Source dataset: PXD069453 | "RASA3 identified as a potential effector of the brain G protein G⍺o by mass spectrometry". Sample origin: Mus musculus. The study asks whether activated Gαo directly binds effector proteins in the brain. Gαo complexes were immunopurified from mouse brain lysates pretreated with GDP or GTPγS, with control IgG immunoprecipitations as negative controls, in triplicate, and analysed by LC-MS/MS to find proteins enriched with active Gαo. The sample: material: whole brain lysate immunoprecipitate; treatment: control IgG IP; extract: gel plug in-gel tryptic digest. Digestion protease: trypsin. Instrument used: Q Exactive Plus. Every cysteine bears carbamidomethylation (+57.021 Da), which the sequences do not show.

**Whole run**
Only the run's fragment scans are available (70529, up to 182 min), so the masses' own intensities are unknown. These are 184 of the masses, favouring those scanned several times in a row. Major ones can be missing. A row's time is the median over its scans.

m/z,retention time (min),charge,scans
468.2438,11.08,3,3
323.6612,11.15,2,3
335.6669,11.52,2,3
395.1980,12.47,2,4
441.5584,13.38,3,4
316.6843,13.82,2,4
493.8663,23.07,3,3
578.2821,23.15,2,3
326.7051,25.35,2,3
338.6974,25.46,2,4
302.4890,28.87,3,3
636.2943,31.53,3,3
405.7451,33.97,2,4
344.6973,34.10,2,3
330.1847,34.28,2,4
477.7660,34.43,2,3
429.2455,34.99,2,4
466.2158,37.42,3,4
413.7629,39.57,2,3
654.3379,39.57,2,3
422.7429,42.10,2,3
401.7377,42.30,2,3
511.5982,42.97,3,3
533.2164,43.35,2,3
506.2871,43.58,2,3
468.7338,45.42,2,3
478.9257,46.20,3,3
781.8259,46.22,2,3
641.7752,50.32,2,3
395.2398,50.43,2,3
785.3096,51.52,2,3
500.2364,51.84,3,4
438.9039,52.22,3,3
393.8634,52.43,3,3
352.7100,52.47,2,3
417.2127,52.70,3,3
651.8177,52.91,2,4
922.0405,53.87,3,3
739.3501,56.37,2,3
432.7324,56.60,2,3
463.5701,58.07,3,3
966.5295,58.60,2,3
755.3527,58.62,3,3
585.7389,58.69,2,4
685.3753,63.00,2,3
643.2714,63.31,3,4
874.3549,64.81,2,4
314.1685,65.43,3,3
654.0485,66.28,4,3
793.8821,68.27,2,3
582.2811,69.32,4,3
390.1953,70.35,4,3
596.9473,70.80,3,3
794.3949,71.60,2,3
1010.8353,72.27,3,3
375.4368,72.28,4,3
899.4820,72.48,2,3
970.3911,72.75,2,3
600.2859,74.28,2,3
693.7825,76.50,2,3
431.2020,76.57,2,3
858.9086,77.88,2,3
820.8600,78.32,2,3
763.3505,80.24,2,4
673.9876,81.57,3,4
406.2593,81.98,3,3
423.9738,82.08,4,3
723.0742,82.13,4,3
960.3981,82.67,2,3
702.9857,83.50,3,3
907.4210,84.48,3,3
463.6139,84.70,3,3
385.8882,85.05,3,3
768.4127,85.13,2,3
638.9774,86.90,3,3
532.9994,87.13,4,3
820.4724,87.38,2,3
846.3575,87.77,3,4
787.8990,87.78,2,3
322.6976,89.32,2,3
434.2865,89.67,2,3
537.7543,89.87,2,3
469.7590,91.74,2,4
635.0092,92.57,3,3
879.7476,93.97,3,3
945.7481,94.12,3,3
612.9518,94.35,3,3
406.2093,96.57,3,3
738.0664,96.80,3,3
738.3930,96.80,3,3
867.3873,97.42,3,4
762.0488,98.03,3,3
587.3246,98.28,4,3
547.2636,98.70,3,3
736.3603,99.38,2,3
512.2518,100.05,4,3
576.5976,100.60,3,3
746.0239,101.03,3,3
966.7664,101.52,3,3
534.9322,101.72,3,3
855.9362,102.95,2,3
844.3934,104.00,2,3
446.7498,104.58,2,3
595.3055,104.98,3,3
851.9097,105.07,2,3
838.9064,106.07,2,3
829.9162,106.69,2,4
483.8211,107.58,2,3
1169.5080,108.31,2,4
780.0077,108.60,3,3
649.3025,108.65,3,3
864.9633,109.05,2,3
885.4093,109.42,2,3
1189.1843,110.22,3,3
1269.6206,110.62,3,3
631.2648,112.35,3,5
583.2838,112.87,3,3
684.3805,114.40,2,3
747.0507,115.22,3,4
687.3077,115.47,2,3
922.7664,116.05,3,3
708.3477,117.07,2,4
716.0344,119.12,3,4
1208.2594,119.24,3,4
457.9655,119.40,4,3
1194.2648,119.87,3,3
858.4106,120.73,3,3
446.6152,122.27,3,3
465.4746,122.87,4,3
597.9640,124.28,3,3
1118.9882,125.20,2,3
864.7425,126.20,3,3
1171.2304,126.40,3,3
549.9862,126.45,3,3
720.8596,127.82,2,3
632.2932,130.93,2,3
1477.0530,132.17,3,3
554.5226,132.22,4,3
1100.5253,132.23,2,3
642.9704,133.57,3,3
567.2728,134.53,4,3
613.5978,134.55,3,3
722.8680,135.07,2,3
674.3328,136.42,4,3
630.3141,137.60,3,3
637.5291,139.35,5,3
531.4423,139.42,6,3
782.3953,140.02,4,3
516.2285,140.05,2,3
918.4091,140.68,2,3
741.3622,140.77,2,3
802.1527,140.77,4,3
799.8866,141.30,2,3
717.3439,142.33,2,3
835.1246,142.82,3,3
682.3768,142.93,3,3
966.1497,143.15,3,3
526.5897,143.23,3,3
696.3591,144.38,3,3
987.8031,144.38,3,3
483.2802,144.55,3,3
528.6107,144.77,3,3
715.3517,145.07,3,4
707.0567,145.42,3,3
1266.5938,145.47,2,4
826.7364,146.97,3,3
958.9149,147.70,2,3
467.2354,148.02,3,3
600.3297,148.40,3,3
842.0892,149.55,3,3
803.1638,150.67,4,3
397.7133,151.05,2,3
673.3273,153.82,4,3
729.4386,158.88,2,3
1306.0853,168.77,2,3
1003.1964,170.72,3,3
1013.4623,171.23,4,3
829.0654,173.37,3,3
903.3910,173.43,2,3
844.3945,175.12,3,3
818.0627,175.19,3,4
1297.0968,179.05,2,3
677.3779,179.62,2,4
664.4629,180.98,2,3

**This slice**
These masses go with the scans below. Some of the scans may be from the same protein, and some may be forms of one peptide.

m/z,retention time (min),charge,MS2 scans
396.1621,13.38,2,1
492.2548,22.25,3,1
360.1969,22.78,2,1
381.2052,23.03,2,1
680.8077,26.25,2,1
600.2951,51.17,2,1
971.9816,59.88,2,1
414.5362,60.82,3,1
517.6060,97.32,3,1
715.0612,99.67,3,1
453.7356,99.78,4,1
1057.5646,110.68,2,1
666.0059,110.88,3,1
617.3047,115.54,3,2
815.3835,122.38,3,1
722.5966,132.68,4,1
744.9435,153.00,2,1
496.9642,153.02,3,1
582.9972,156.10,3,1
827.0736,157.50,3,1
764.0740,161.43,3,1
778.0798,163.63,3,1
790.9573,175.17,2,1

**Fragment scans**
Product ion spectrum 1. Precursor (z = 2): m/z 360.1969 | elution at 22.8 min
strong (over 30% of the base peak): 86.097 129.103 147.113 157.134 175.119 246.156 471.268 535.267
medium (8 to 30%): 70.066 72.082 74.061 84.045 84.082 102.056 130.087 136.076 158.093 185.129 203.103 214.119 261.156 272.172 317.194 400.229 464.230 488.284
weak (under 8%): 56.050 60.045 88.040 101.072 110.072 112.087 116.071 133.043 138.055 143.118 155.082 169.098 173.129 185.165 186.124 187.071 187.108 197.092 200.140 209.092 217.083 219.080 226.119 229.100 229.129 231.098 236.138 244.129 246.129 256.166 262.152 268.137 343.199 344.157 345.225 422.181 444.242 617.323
Plausible peptides:
1. ALAM(ox)AAR (high)
Source protein: Myosin-14 (Myh14, Q6URW6)
Explained peaks: {"y1": 175.119, "y2": 246.156, "y3": 317.194, "y4": 464.230, "y5": 535.267, "y5²⁺": 268.137, "b2": 185.129, "b3": 256.166, "y1-NH3": 158.093, "y2-NH3": 229.129, "y4-CH4SO": 400.229, "y5-CH4SO": 471.268, "y5-CH4SO²⁺": 236.138, "a2": 157.134, "internal AM(ox)": 219.080, "imm L/I": 86.097, "imm R-NH3": 112.087}

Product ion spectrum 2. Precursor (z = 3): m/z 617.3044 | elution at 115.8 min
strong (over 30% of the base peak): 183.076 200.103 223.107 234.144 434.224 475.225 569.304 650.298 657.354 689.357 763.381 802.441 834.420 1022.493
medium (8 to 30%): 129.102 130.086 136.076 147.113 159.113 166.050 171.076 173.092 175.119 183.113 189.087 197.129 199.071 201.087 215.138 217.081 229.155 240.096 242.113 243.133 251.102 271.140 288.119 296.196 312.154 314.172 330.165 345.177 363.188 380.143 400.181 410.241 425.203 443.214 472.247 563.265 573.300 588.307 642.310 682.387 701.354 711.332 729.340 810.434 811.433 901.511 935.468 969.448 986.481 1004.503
Plausible peptides:
1. AQAELESVSTALSEAESK (high)
Source protein: Myosin-14 (Myh14, Q6URW6)
Explained peaks: {"y1": 147.113, "y2": 234.144, "y3": 363.188, "y4": 434.224, "y5": 563.265, "y6": 650.298, "y7": 763.381, "y8": 834.420, "y9": 935.468, "y10": 1022.493, "b2": 200.103, "b3": 271.140, "b4": 400.181, "b6": 642.310, "b7": 729.340, "y1-H2O": 129.102, "y1-NH3": 130.086, "y3-H2O": 345.177, "y3-H2O²⁺": 173.092, "b2-NH3": 183.076, "b7-H2O": 711.332, "internal ST-H2O": 171.076, "internal ST": 189.087, "internal ES-H2O": 199.071, "internal AE": 201.087, "internal EL-CO": 215.138, "internal ES": 217.081, "internal EL": 243.133, "internal SEA": 288.119, "internal LES-H2O": 312.154, "internal AEL": 314.172, "internal LES": 330.165, "internal AELE": 443.214}

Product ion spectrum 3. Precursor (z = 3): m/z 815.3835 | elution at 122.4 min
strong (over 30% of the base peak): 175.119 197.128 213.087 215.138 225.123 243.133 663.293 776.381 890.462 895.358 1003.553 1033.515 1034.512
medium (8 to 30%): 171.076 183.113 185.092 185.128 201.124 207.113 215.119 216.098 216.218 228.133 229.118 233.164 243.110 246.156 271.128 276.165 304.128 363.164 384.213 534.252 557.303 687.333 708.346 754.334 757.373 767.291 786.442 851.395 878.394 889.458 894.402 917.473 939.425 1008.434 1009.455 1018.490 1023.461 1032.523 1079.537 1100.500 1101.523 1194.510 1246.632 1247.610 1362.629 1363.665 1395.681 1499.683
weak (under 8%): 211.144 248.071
Plausible peptides:
1. ELSSAESQLHDTQELLQ(deam)EETR (high)
Source protein: Myosin-14 (Myh14, Q6URW6)
Explained peaks: {"y1": 175.119, "y2": 276.165, "y4": 534.252, "y5": 663.293, "y6": 776.381, "y7": 889.458, "y8": 1018.490, "y10": 1247.610, "y11": 1362.629, "y12": 1499.683, "y19²⁺": 1101.523, "b2": 243.133, "b2-H2O": 225.123, "a2": 215.138}

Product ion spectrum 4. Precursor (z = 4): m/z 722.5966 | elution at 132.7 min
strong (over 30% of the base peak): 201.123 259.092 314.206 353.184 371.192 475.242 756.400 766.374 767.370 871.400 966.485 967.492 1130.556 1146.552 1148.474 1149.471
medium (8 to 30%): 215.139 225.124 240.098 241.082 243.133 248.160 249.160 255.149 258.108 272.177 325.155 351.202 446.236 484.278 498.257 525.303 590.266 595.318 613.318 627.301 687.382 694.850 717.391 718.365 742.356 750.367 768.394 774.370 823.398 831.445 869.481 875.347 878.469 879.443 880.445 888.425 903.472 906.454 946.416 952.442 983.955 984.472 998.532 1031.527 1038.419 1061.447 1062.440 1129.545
Plausible peptides:
1. (ac)-LSQLEEELEEEQNNSELLKDHYR (fairly high)
Source protein: Myosin-14 (Myh14, Q6URW6)
Explained peaks: {"y3": 475.242, "y4": 590.266, "y5": 718.365, "y6": 831.445, "y11²⁺": 694.850, "y13²⁺": 823.398, "y15²⁺": 952.442, "b2": 243.133, "b3": 371.192, "b4": 484.278, "b5": 613.318, "b6": 742.356, "b7": 871.400, "b8": 984.472, "y12-NH3²⁺": 750.367, "b2-H2O": 225.124, "b3-H2O": 353.184, "b8-H2O": 966.485, "a2": 215.139}

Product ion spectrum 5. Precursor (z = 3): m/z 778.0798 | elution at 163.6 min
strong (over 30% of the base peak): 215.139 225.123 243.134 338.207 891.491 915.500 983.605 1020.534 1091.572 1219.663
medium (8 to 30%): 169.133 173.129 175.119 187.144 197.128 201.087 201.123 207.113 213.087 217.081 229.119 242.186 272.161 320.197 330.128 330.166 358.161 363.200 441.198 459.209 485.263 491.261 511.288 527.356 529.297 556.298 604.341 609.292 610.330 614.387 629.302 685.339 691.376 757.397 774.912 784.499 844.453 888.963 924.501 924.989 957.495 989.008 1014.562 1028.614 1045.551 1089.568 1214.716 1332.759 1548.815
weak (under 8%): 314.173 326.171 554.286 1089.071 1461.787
Plausible peptides:
1. (ac)-LSLEAEVSELKAELSSLQTSR (fairly high)
Source protein: Myosin-14 (Myh14, Q6URW6)
Explained peaks: {"y1": 175.119, "y3": 363.200, "y4": 491.261, "y5": 604.341, "y6": 691.376, "y8": 891.491, "y9": 1020.534, "y10": 1091.572, "y11": 1219.663, "y11²⁺": 610.330, "y12": 1332.759, "y13": 1461.787, "y14": 1548.815, "y14²⁺": 774.912, "y16²⁺": 888.963, "y17²⁺": 924.501, "y18²⁺": 989.008, "y19²⁺": 1045.551, "y20²⁺": 1089.071, "b2": 243.134, "b4": 485.263, "b5": 556.298, "b6": 685.339, "b2-H2O": 225.123, "b3-H2O": 338.207, "a2": 215.139, "internal SL-CO": 173.129, "internal EA": 201.087, "internal SL": 201.123, "internal SE": 217.081, "internal EV": 229.119, "internal LK": 242.186, "internal LEA": 314.173, "internal EAE": 330.128, "internal SLE": 330.166, "y20²⁺ isotope": 1089.568}

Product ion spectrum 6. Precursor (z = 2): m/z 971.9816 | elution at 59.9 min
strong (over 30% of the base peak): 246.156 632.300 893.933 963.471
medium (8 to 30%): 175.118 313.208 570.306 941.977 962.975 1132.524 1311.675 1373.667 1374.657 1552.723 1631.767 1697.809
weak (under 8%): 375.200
Plausible peptides:
1. RRQEEEAAVLEAGEEAR (fairly high)
Source protein: Myosin-14 (Myh14, Q6URW6)
Explained peaks: {"y1": 175.118, "y2": 246.156, "y3": 375.200, "y6": 632.300, "y13": 1373.667, "y16²⁺": 893.933, "b2": 313.208, "b4": 570.306, "b11": 1311.675, "b15": 1697.809, "prec-H2O²⁺": 962.975, "prec-NH3²⁺": 963.471}

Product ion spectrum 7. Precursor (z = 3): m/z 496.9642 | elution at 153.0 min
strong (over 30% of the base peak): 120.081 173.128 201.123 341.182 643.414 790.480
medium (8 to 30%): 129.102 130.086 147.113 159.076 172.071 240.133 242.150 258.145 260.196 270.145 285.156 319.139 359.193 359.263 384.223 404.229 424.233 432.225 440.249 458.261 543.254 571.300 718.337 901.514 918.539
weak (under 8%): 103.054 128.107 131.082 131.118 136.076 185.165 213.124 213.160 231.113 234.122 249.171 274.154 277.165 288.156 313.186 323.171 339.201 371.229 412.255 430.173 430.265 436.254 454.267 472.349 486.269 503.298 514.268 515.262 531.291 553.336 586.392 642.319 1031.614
Plausible peptides:
1. TVSAVLQFGNIVLK (high)
Source protein: Myosin-14 (Myh14, Q6URW6)
Explained peaks: {"y1": 147.113, "y2": 260.196, "y3": 359.263, "y4": 472.349, "y5": 586.392, "y6": 643.414, "y7": 790.480, "y8": 918.539, "b2": 201.123, "b3": 288.156, "b4": 359.193, "b5": 458.261, "y1-H2O": 129.102, "y1-NH3": 130.086, "y8-NH3": 901.514, "b3-H2O": 270.145, "b4-H2O": 341.182, "b5-H2O": 440.249, "b6-H2O": 553.336, "a2": 173.128, "a5": 430.265, "internal SA-CO": 131.082, "internal SA": 159.076, "internal GN": 172.071, "internal VL-CO": 185.165, "internal VL": 213.160, "internal VSA-H2O": 240.133, "internal LQ": 242.150, "internal VSA": 258.145, "internal GNI": 285.156, "internal FGN": 319.139, "internal SAVL": 371.229, "internal GNIV": 384.223, "internal AVLQ": 412.255, "internal FGNI": 432.225, "imm F": 120.081}

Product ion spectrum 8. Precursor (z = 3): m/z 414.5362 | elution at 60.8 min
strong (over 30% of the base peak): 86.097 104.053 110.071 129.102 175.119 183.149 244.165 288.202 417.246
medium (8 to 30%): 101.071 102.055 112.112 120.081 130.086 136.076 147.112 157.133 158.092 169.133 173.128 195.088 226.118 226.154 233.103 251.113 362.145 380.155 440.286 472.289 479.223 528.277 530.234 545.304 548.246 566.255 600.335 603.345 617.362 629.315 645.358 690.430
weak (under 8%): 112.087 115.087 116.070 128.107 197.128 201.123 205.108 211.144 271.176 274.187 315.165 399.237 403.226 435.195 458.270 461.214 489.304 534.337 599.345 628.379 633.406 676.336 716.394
Plausible peptides:
1. (ac)-AHEVSMQELR (fairly high)
Source protein: Myosin-14 (Myh14, Q6URW6)
Explained peaks: {"y1": 175.119, "y2": 288.202, "y3": 417.246, "y4": 545.304, "y5": 676.336, "b2": 251.113, "b3": 380.155, "b4": 479.223, "b5": 566.255, "y1-NH3": 158.092, "y2-NH3": 271.176, "y3-H2O": 399.237, "y4-NH3": 528.277, "b2-H2O": 233.103, "b3-H2O": 362.145, "b4-H2O": 461.214, "b5-H2O": 548.246, "imm L/I": 86.097, "imm Q": 101.071, "imm E": 102.055, "imm M": 104.053, "imm H": 110.071, "imm R-NH3": 112.087}

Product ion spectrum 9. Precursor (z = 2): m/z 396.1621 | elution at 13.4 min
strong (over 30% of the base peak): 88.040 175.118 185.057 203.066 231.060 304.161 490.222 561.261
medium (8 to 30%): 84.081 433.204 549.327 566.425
Plausible peptides:
1. DDAGEER (high)
Source protein: Myosin-14 (Myh14, Q6URW6)
Explained peaks: {"y1": 175.118, "y2": 304.161, "y3": 433.204, "y4": 490.222, "y5": 561.261, "b2": 231.060, "a1": 88.040, "a2": 203.066}

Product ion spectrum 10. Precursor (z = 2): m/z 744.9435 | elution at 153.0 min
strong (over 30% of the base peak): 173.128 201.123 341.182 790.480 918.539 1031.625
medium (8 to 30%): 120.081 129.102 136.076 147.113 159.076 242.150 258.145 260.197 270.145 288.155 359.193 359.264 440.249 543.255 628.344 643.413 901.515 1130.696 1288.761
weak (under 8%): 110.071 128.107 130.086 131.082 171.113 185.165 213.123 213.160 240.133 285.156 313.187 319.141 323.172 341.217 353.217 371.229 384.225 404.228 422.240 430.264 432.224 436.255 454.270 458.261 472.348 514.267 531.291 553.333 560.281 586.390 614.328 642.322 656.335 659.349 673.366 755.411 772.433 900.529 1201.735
The same neutral mass as scan 7, in a different charge state and at about the same time. The peaks in common include scan 7's y1, y2, y3, y4, y5, y6, y7 and y8.
Plausible peptides:
1. TVSAVLQFGNIVLK (high)
Source protein: Myosin-14 (Myh14, Q6URW6)
Explained peaks: {"y1": 147.113, "y2": 260.197, "y3": 359.264, "y4": 472.348, "y5": 586.390, "y6": 643.413, "y7": 790.480, "y8": 918.539, "y9": 1031.625, "y10": 1130.696, "y11": 1201.735, "y12": 1288.761, "b2": 201.123, "b3": 288.155, "b4": 359.193, "b5": 458.261, "y1-H2O": 129.102, "y1-NH3": 130.086, "y8-NH3": 901.515, "b3-H2O": 270.145, "b4-H2O": 341.182, "b5-H2O": 440.249, "b6-H2O": 553.333, "a2": 173.128, "a5": 430.264, "internal SA-CO": 131.082, "internal SA": 159.076, "internal AV": 171.113, "internal VL-CO": 185.165, "internal VL": 213.160, "internal VSA-H2O": 240.133, "internal LQ": 242.150, "internal VSA": 258.145, "internal GNI": 285.156, "internal FGN": 319.141, "internal VLQ": 341.217, "internal SAVL": 371.229, "internal GNIV": 384.225, "internal FGNI": 432.224, "imm F": 120.081}

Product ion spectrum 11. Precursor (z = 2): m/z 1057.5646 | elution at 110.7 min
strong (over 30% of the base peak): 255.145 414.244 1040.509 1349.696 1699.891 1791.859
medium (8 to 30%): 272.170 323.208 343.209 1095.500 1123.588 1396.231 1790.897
Plausible peptides:
1. VASRPGPVPEAAQSFLYAPR as its M+1 isotope (fairly high)
Source protein: Myosin-14 (Myh14, Q6URW6)
Explained peaks: {"y2": 272.170, "y3": 343.209, "y10": 1123.588, "y12": 1349.696, "y16": 1699.891, "b4": 414.244, "y2-NH3": 255.145}

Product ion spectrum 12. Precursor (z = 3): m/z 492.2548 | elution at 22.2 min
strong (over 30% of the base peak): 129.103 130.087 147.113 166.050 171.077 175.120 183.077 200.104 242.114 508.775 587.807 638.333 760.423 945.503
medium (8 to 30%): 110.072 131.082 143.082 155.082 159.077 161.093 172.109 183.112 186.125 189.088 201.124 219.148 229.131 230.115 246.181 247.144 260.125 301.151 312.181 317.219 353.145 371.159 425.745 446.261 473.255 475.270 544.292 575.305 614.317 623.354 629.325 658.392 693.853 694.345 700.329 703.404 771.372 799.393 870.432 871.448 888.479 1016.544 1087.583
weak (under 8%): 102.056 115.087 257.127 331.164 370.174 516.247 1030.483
Plausible peptides:
1. AQTSAAGQGKEEAVK (high)
Source protein: Myosin-14 (Myh14, Q6URW6)
Explained peaks: {"y1": 147.113, "y2": 246.181, "y3": 317.219, "y4": 446.261, "y5": 575.305, "y6": 703.404, "y7": 760.423, "y8": 888.479, "y9": 945.503, "y9²⁺": 473.255, "y10": 1016.544, "y10²⁺": 508.775, "y11": 1087.583, "y11²⁺": 544.292, "y12²⁺": 587.807, "y13²⁺": 638.333, "b2": 200.104, "b3": 301.151, "y1-H2O": 129.103, "y1-NH3": 130.087, "y8-NH3": 871.448, "y13-H2O²⁺": 629.325, "y14-NH3²⁺": 693.853, "b2-NH3": 183.077, "b4-H2O": 370.174, "b4-NH3": 371.159, "a2": 172.109, "internal AA-CO": 115.087, "internal SA-CO": 131.082, "internal AA": 143.082, "internal SA": 159.077, "internal TS-CO": 161.093, "internal TS-H2O": 171.077, "internal GK": 186.125, "internal TS": 189.088, "internal QT": 230.115, "internal TSA-H2O": 242.114, "internal AGQ": 257.127, "internal TSA": 260.125, "internal TSAA": 331.164, "imm E": 102.056}

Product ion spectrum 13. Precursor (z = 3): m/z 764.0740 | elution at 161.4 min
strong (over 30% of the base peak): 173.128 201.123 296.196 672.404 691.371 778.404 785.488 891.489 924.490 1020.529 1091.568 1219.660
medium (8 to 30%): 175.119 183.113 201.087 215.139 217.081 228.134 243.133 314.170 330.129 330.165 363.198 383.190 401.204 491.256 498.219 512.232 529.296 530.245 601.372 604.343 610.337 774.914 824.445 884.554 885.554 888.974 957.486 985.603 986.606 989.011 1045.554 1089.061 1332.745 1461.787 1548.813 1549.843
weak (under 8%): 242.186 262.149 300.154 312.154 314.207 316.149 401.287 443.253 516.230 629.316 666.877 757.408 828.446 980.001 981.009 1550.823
Compared with scan 5, this peptide measures about 42.02 Da lighter. The peaks in common include that scan's y13, y14, y14²⁺, y16²⁺, y17²⁺, y18²⁺, y19²⁺ and y20²⁺. Shifted by that mass: that scan's b2 to 201.123, b4 to 443.253.
Plausible peptides:
1. LSLEAEVSELKAELSSLQTSR (high)
Source protein: Myosin-14 (Myh14, Q6URW6)
Explained peaks: {"y1": 175.119, "y2": 262.149, "y3": 363.198, "y4": 491.256, "y5": 604.343, "y6": 691.371, "y7": 778.404, "y8": 891.489, "y9": 1020.529, "y10": 1091.568, "y11": 1219.660, "y11²⁺": 610.337, "y12": 1332.745, "y12²⁺": 666.877, "y13": 1461.787, "y14": 1548.813, "y14²⁺": 774.914, "y15²⁺": 824.445, "y16²⁺": 888.974, "y17²⁺": 924.490, "y18²⁺": 989.011, "y19²⁺": 1045.554, "y20²⁺": 1089.061, "b2": 201.123, "b3": 314.207, "b4": 443.253, "y18-H2O²⁺": 980.001, "b2-H2O": 183.113, "b3-H2O": 296.196, "a2": 173.128, "internal EA": 201.087, "internal LE-CO": 215.139, "internal SE": 217.081, "internal LK": 242.186, "internal LE": 243.133, "internal AEV": 300.154, "internal SLE-H2O": 312.154, "internal LEA": 314.170, "internal EVS": 316.149, "internal EAE": 330.129, "internal SLE": 330.165, "internal SLEA": 401.204}
Probable second peptide in the scan: VQDDEVGDGTTSVTVLAAELLR, charge 3, m/z 763.39; its peaks: b2 228.134, y3 401.287, y6 672.404, y7 785.488, y8 884.554, y9 985.603

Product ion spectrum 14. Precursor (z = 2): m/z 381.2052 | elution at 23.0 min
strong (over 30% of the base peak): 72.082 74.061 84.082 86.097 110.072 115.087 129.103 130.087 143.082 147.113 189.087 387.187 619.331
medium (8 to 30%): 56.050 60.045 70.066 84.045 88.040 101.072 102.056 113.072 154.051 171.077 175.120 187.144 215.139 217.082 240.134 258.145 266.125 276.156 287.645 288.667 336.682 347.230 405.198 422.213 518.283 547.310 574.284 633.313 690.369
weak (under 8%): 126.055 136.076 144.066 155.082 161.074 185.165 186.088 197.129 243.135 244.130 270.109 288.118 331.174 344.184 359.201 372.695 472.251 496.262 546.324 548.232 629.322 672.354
Plausible peptides:
1. AATLEEK (high)
Source protein: Myosin-14 (Myh14, Q6URW6)
Explained peaks: {"y1": 147.113, "y2": 276.156, "y3": 405.198, "y4": 518.283, "y5": 619.331, "y6": 690.369, "b2": 143.082, "b3": 244.130, "y1-H2O": 129.103, "y1-NH3": 130.087, "y2-H2O": 258.145, "y3-H2O": 387.187, "y6-H2O": 672.354, "y6-H2O²⁺": 336.682, "a2": 115.087, "prec-NH3²⁺": 372.695, "internal TLE": 344.184, "imm T": 74.061, "imm E-H2O": 84.045, "imm K-NH3": 84.082, "imm L/I": 86.097, "imm E": 102.056}

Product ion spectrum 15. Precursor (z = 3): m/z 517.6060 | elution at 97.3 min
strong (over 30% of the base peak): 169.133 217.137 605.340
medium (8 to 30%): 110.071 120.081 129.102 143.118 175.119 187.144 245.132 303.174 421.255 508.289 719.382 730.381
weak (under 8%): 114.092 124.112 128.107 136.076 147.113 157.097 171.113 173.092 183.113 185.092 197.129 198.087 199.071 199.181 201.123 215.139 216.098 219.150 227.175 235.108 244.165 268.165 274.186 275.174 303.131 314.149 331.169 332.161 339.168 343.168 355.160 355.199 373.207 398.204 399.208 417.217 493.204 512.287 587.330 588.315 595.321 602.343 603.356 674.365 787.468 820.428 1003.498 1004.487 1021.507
Plausible peptides:
1. LMATLSNTNPSFVR (high)
Source protein: Myosin-14 (Myh14, Q6URW6)
Explained peaks: {"y1": 175.119, "y2": 274.186, "y3": 421.255, "y4": 508.289, "y5": 605.340, "y5²⁺": 303.174, "y6": 719.382, "y7": 820.428, "y9": 1021.507, "b2": 245.132, "b4": 417.217, "y5-H2O": 587.330, "y5-NH3": 588.315, "y9-H2O": 1003.498, "y9-NH3": 1004.487, "b4-H2O": 399.208, "b5-H2O": 512.287, "a2": 217.137, "internal PS-CO": 157.097, "internal AT": 173.092, "internal LS-H2O": 183.113, "internal PS": 185.092, "internal TL-CO": 187.144, "internal TL-H2O": 197.129, "internal NT-H2O": 198.087, "internal LS": 201.123, "internal TL": 215.139, "internal NT": 216.098, "internal SF": 235.108, "internal SNT": 303.131, "internal PSF-H2O": 314.149, "internal PSF": 332.161, "internal ATLS": 373.207, "imm F": 120.081}

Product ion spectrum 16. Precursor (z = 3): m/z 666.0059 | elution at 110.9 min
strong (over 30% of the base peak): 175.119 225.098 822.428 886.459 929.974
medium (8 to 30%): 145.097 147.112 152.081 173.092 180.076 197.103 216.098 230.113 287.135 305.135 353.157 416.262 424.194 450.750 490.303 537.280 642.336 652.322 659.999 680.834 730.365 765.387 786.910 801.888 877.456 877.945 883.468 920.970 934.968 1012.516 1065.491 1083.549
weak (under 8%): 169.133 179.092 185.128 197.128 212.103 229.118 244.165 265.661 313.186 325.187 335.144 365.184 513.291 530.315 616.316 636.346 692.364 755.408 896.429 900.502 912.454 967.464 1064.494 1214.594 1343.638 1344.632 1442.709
Plausible peptides:
1. HSQALVEMAEQLEQARR (high)
Source protein: Myosin-14 (Myh14, Q6URW6)
Explained peaks: {"y1": 175.119, "y4": 530.315, "y4²⁺": 265.661, "y7": 900.502, "y7²⁺": 450.750, "y10²⁺": 616.316, "y11²⁺": 680.834, "y12²⁺": 730.365, "y13²⁺": 786.910, "y14²⁺": 822.428, "y15²⁺": 886.459, "y16²⁺": 929.974, "b2": 225.098, "b3": 353.157, "b4": 424.194, "b5": 537.280, "b6": 636.346, "b7": 765.387, "b8": 896.429, "b9": 967.464, "y4-NH3": 513.291, "y5-NH3": 642.336, "y6-NH3": 755.408, "y7-NH3": 883.468, "y8-NH3": 1012.516, "y9-NH3": 1083.549, "y10-NH3": 1214.594, "y11-NH3": 1343.638, "y12-NH3": 1442.709, "y15-H2O²⁺": 877.456, "y15-NH3²⁺": 877.945, "y16-H2O²⁺": 920.970, "b3-H2O": 335.144, "a2": 197.103, "prec-H2O³⁺": 659.999, "internal AL": 185.128, "internal SQ": 216.098, "internal VE": 229.118, "internal SQA": 287.135, "internal QAL": 313.186, "y11-NH3 isotope": 1344.632}

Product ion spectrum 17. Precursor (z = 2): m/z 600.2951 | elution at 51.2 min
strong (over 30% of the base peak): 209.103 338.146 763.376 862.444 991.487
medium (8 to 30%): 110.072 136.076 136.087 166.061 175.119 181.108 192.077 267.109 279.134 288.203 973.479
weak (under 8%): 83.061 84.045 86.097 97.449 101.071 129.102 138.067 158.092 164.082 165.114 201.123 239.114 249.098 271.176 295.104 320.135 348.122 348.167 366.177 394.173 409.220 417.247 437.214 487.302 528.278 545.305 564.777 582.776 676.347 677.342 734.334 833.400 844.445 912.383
Relative to scan 8, this peptide measures about 42.01 Da lighter. Recurring here: that scan's y1, y2, y3, y4 and y5. Moved by the same mass: that scan's b2 to 209.103, b3 to 338.146, b4 to 437.214.
Plausible peptides:
1. AHEVSMQELR (high)
Source protein: Myosin-14 (Myh14, Q6URW6)
Explained peaks: {"y1": 175.119, "y2": 288.203, "y3": 417.247, "y4": 545.305, "y5": 676.347, "y6": 763.376, "y7": 862.444, "y8": 991.487, "y9²⁺": 564.777, "b2": 209.103, "b3": 338.146, "b4": 437.214, "b8": 912.383, "y1-NH3": 158.092, "y2-NH3": 271.176, "y4-NH3": 528.278, "y8-H2O": 973.479, "b3-H2O": 320.135, "a2": 181.108, "a4": 409.220, "internal HE-CO": 239.114, "internal HE-H2O": 249.098, "internal HE": 267.109, "internal HEV-H2O": 348.167, "internal HEV": 366.177, "imm E-H2O": 84.045, "imm L/I": 86.097, "imm Q": 101.071, "imm H": 110.072}

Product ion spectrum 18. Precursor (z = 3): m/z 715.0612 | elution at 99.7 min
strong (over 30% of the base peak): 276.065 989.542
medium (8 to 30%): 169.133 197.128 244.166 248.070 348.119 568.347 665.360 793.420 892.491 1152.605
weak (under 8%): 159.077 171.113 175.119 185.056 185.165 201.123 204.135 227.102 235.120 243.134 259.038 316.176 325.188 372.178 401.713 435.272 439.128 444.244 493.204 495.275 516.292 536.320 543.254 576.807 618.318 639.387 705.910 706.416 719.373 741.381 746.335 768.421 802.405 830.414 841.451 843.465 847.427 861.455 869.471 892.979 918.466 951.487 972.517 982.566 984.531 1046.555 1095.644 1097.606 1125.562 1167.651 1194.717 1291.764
Plausible peptides:
1. KLELELEELKAQTSAAGQGK (fairly high)
Source protein: Myosin-14 (Myh14, Q6URW6)
Explained peaks: {"y2": 204.135, "y7": 618.318, "y8": 719.373, "y9": 847.427, "y10": 918.466, "y11": 1046.555, "y18²⁺": 951.487, "b8": 984.531, "b9": 1097.606, "y9-NH3": 830.414, "b16-NH3²⁺": 869.471}
Probable second peptide in the scan: DCYPVQETFIR, charge 2, m/z 714.34; its peaks: y1 175.119, b2 276.065, y3 435.272, b3 439.128, y4 536.320, y5 665.360, y6 793.420, y7 892.491, y8 989.542, y9 1152.605

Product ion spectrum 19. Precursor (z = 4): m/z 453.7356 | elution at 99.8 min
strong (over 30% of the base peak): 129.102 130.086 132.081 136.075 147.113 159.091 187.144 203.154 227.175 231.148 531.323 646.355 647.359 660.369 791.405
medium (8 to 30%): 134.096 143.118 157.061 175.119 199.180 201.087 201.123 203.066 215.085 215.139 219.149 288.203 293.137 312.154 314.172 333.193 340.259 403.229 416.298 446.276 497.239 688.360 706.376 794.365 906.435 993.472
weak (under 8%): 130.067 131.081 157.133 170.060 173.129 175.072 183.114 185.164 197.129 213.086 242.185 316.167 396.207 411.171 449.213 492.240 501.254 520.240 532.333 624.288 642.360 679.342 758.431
Plausible peptides:
1. LKYEATISDMEDRLK (high)
Source protein: Myosin-14 (Myh14, Q6URW6)
Explained peaks: {"y1": 147.113, "y3": 416.298, "y4": 531.323, "y5": 660.369, "y6": 791.405, "y6²⁺": 396.207, "y7": 906.435, "y8": 993.472, "y8²⁺": 497.239, "b2": 242.185, "b6": 706.376, "y1-H2O": 129.102, "y1-NH3": 130.086, "y5-H2O": 642.360, "b6-H2O": 688.360, "imm Y": 136.075}

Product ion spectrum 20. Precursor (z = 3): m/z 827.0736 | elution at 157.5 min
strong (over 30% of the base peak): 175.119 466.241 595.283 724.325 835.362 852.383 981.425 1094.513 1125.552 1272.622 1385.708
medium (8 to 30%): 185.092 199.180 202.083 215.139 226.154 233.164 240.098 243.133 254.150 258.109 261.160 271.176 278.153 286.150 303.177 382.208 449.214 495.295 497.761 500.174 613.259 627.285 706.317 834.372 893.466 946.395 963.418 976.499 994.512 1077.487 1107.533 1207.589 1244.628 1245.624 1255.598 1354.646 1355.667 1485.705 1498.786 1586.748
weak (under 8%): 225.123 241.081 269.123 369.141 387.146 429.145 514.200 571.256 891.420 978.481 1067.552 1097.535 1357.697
Plausible peptides: unidentified

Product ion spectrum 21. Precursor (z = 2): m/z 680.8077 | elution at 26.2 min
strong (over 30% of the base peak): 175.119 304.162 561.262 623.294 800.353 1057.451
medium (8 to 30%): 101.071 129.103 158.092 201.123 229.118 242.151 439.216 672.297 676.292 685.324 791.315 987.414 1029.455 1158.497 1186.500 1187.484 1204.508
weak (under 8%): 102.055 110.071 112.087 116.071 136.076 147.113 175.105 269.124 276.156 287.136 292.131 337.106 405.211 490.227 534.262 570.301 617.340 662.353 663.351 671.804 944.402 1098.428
Against scan 9, the neutral mass is about 569.29 Da heavier. Recurring here: that scan's y1, y2, y4 and y5. Moved by the same mass: scan 9's b2 to 800.353 (b7 here).
Plausible peptides:
1. DLQGRDDAGEER (high)
Source protein: Myosin-14 (Myh14, Q6URW6)
Explained peaks: {"y1": 175.119, "y2": 304.162, "y4": 490.227, "y5": 561.262, "y6": 676.292, "y7": 791.315, "y11²⁺": 623.294, "b2": 229.118, "b5": 570.301, "b6": 685.324, "b7": 800.353, "b10": 1057.451, "b11": 1186.500, "y1-NH3": 158.092, "y2-NH3": 287.136, "y9-NH3": 987.414, "a2": 201.123, "a10": 1029.455, "a11": 1158.497, "prec-H2O²⁺": 671.804, "prec-NH3²⁺": 672.297, "internal LQ": 242.151, "imm Q": 101.071, "imm E": 102.055, "imm R-NH3": 112.087}

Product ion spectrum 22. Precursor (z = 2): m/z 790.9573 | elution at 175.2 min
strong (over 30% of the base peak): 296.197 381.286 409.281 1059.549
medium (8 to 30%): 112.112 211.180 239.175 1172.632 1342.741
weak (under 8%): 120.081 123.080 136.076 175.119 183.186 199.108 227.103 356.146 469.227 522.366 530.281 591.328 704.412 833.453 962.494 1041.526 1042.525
Plausible peptides:
1. (+26)-VLGLLPEEITAMLR (fairly high)
Source protein: Myosin-14 (Myh14, Q6URW6)
Explained peaks: {"y1": 175.119, "y5": 591.328, "y6": 704.412, "y7": 833.453, "y8": 962.494, "y9": 1059.549, "y9²⁺": 530.281, "y10": 1172.632, "y12": 1342.741, "b2": 239.175, "b3": 296.197, "b4": 409.281, "b5": 522.366, "y9-NH3": 1042.525, "a2": 211.180, "a4": 381.286, "internal PE-CO": 199.108, "internal PE": 227.103, "internal PEE": 356.146, "internal LPEE": 469.227}

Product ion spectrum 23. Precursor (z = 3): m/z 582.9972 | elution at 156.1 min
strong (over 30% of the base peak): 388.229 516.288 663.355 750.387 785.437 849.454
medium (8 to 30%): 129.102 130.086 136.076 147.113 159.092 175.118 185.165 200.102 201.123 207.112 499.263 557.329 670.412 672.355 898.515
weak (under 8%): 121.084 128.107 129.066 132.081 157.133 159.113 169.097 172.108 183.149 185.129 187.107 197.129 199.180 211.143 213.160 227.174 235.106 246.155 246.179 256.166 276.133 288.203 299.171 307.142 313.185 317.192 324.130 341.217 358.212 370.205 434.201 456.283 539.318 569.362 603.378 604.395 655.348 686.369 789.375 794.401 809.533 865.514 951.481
Plausible peptides:
1. DLKVTDIIVSFQAAAR (high)
Source protein: Myosin-14 (Myh14, Q6URW6)
Explained peaks: {"y1": 175.118, "y2": 246.155, "y3": 317.192, "y4": 388.229, "y5": 516.288, "y6": 663.355, "y7": 750.387, "y8": 849.454, "b4": 456.283, "b5": 557.329, "b6": 672.355, "b7": 785.437, "b8": 898.515, "y5-NH3": 499.263, "b5-H2O": 539.318, "a2": 201.123, "internal VS-CO": 159.113, "internal VS-H2O": 169.097, "internal QA-CO": 172.108, "internal IV-CO": 185.165, "internal VS": 187.107, "internal II-CO": 199.180, "internal QA": 200.102, "internal SF-CO": 207.112, "internal IV": 213.160, "internal II": 227.174, "internal SF": 235.106, "internal FQ": 276.133, "internal SFQA": 434.201}

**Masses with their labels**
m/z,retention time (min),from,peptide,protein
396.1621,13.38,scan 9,DDAGEER,Myh14
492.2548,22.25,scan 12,AQTSAAGQGKEEAVK,Myh14
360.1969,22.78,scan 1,ALAM(ox)AAR,Myh14
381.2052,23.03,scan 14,AATLEEK,Myh14
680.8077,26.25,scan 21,DLQGRDDAGEER,Myh14
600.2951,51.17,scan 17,AHEVSMQELR,Myh14
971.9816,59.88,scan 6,RRQEEEAAVLEAGEEAR,Myh14
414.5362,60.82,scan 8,(ac)-AHEVSMQELR,Myh14
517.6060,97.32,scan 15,LMATLSNTNPSFVR,Myh14
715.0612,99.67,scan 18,KLELELEELKAQTSAAGQGK,Myh14
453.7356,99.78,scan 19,LKYEATISDMEDRLK,Myh14
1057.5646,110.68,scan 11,VASRPGPVPEAAQSFLYAPR as its M+1 isotope,Myh14
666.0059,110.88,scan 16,HSQALVEMAEQLEQARR,Myh14
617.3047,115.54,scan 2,AQAELESVSTALSEAESK,Myh14
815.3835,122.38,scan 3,ELSSAESQLHDTQELLQ(deam)EETR,Myh14
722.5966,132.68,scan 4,(ac)-LSQLEEELEEEQNNSELLKDHYR,Myh14
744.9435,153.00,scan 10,TVSAVLQFGNIVLK,Myh14
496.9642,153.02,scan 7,TVSAVLQFGNIVLK,Myh14
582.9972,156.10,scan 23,DLKVTDIIVSFQAAAR,Myh14
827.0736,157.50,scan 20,not assigned,-
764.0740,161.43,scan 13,LSLEAEVSELKAELSSLQTSR,Myh14
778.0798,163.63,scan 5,(ac)-LSLEAEVSELKAELSSLQTSR,Myh14
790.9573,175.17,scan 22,(+26)-VLGLLPEEITAMLR,Myh14

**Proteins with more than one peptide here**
- Scans 1, 2, 3, 4, 5, 6, 7, 8, 9, 10, 11, 12, 13, 14, 15, 16, 17, 18, 19, 21, 22 and 23: 19 peptides of Myosin-14 (Myh14, Q6URW6). These scans cover residues 13-32, 358-385, 685-698, 804-819, 1051-1065, 1210-1219, 1222-1238, 1248-1268, 1306-1323, 1330-1350, 1399-1415, 1600-1611, 1634-1640, 1642-1666, 1746-1752 and 1759-1781 of its 2000 residues.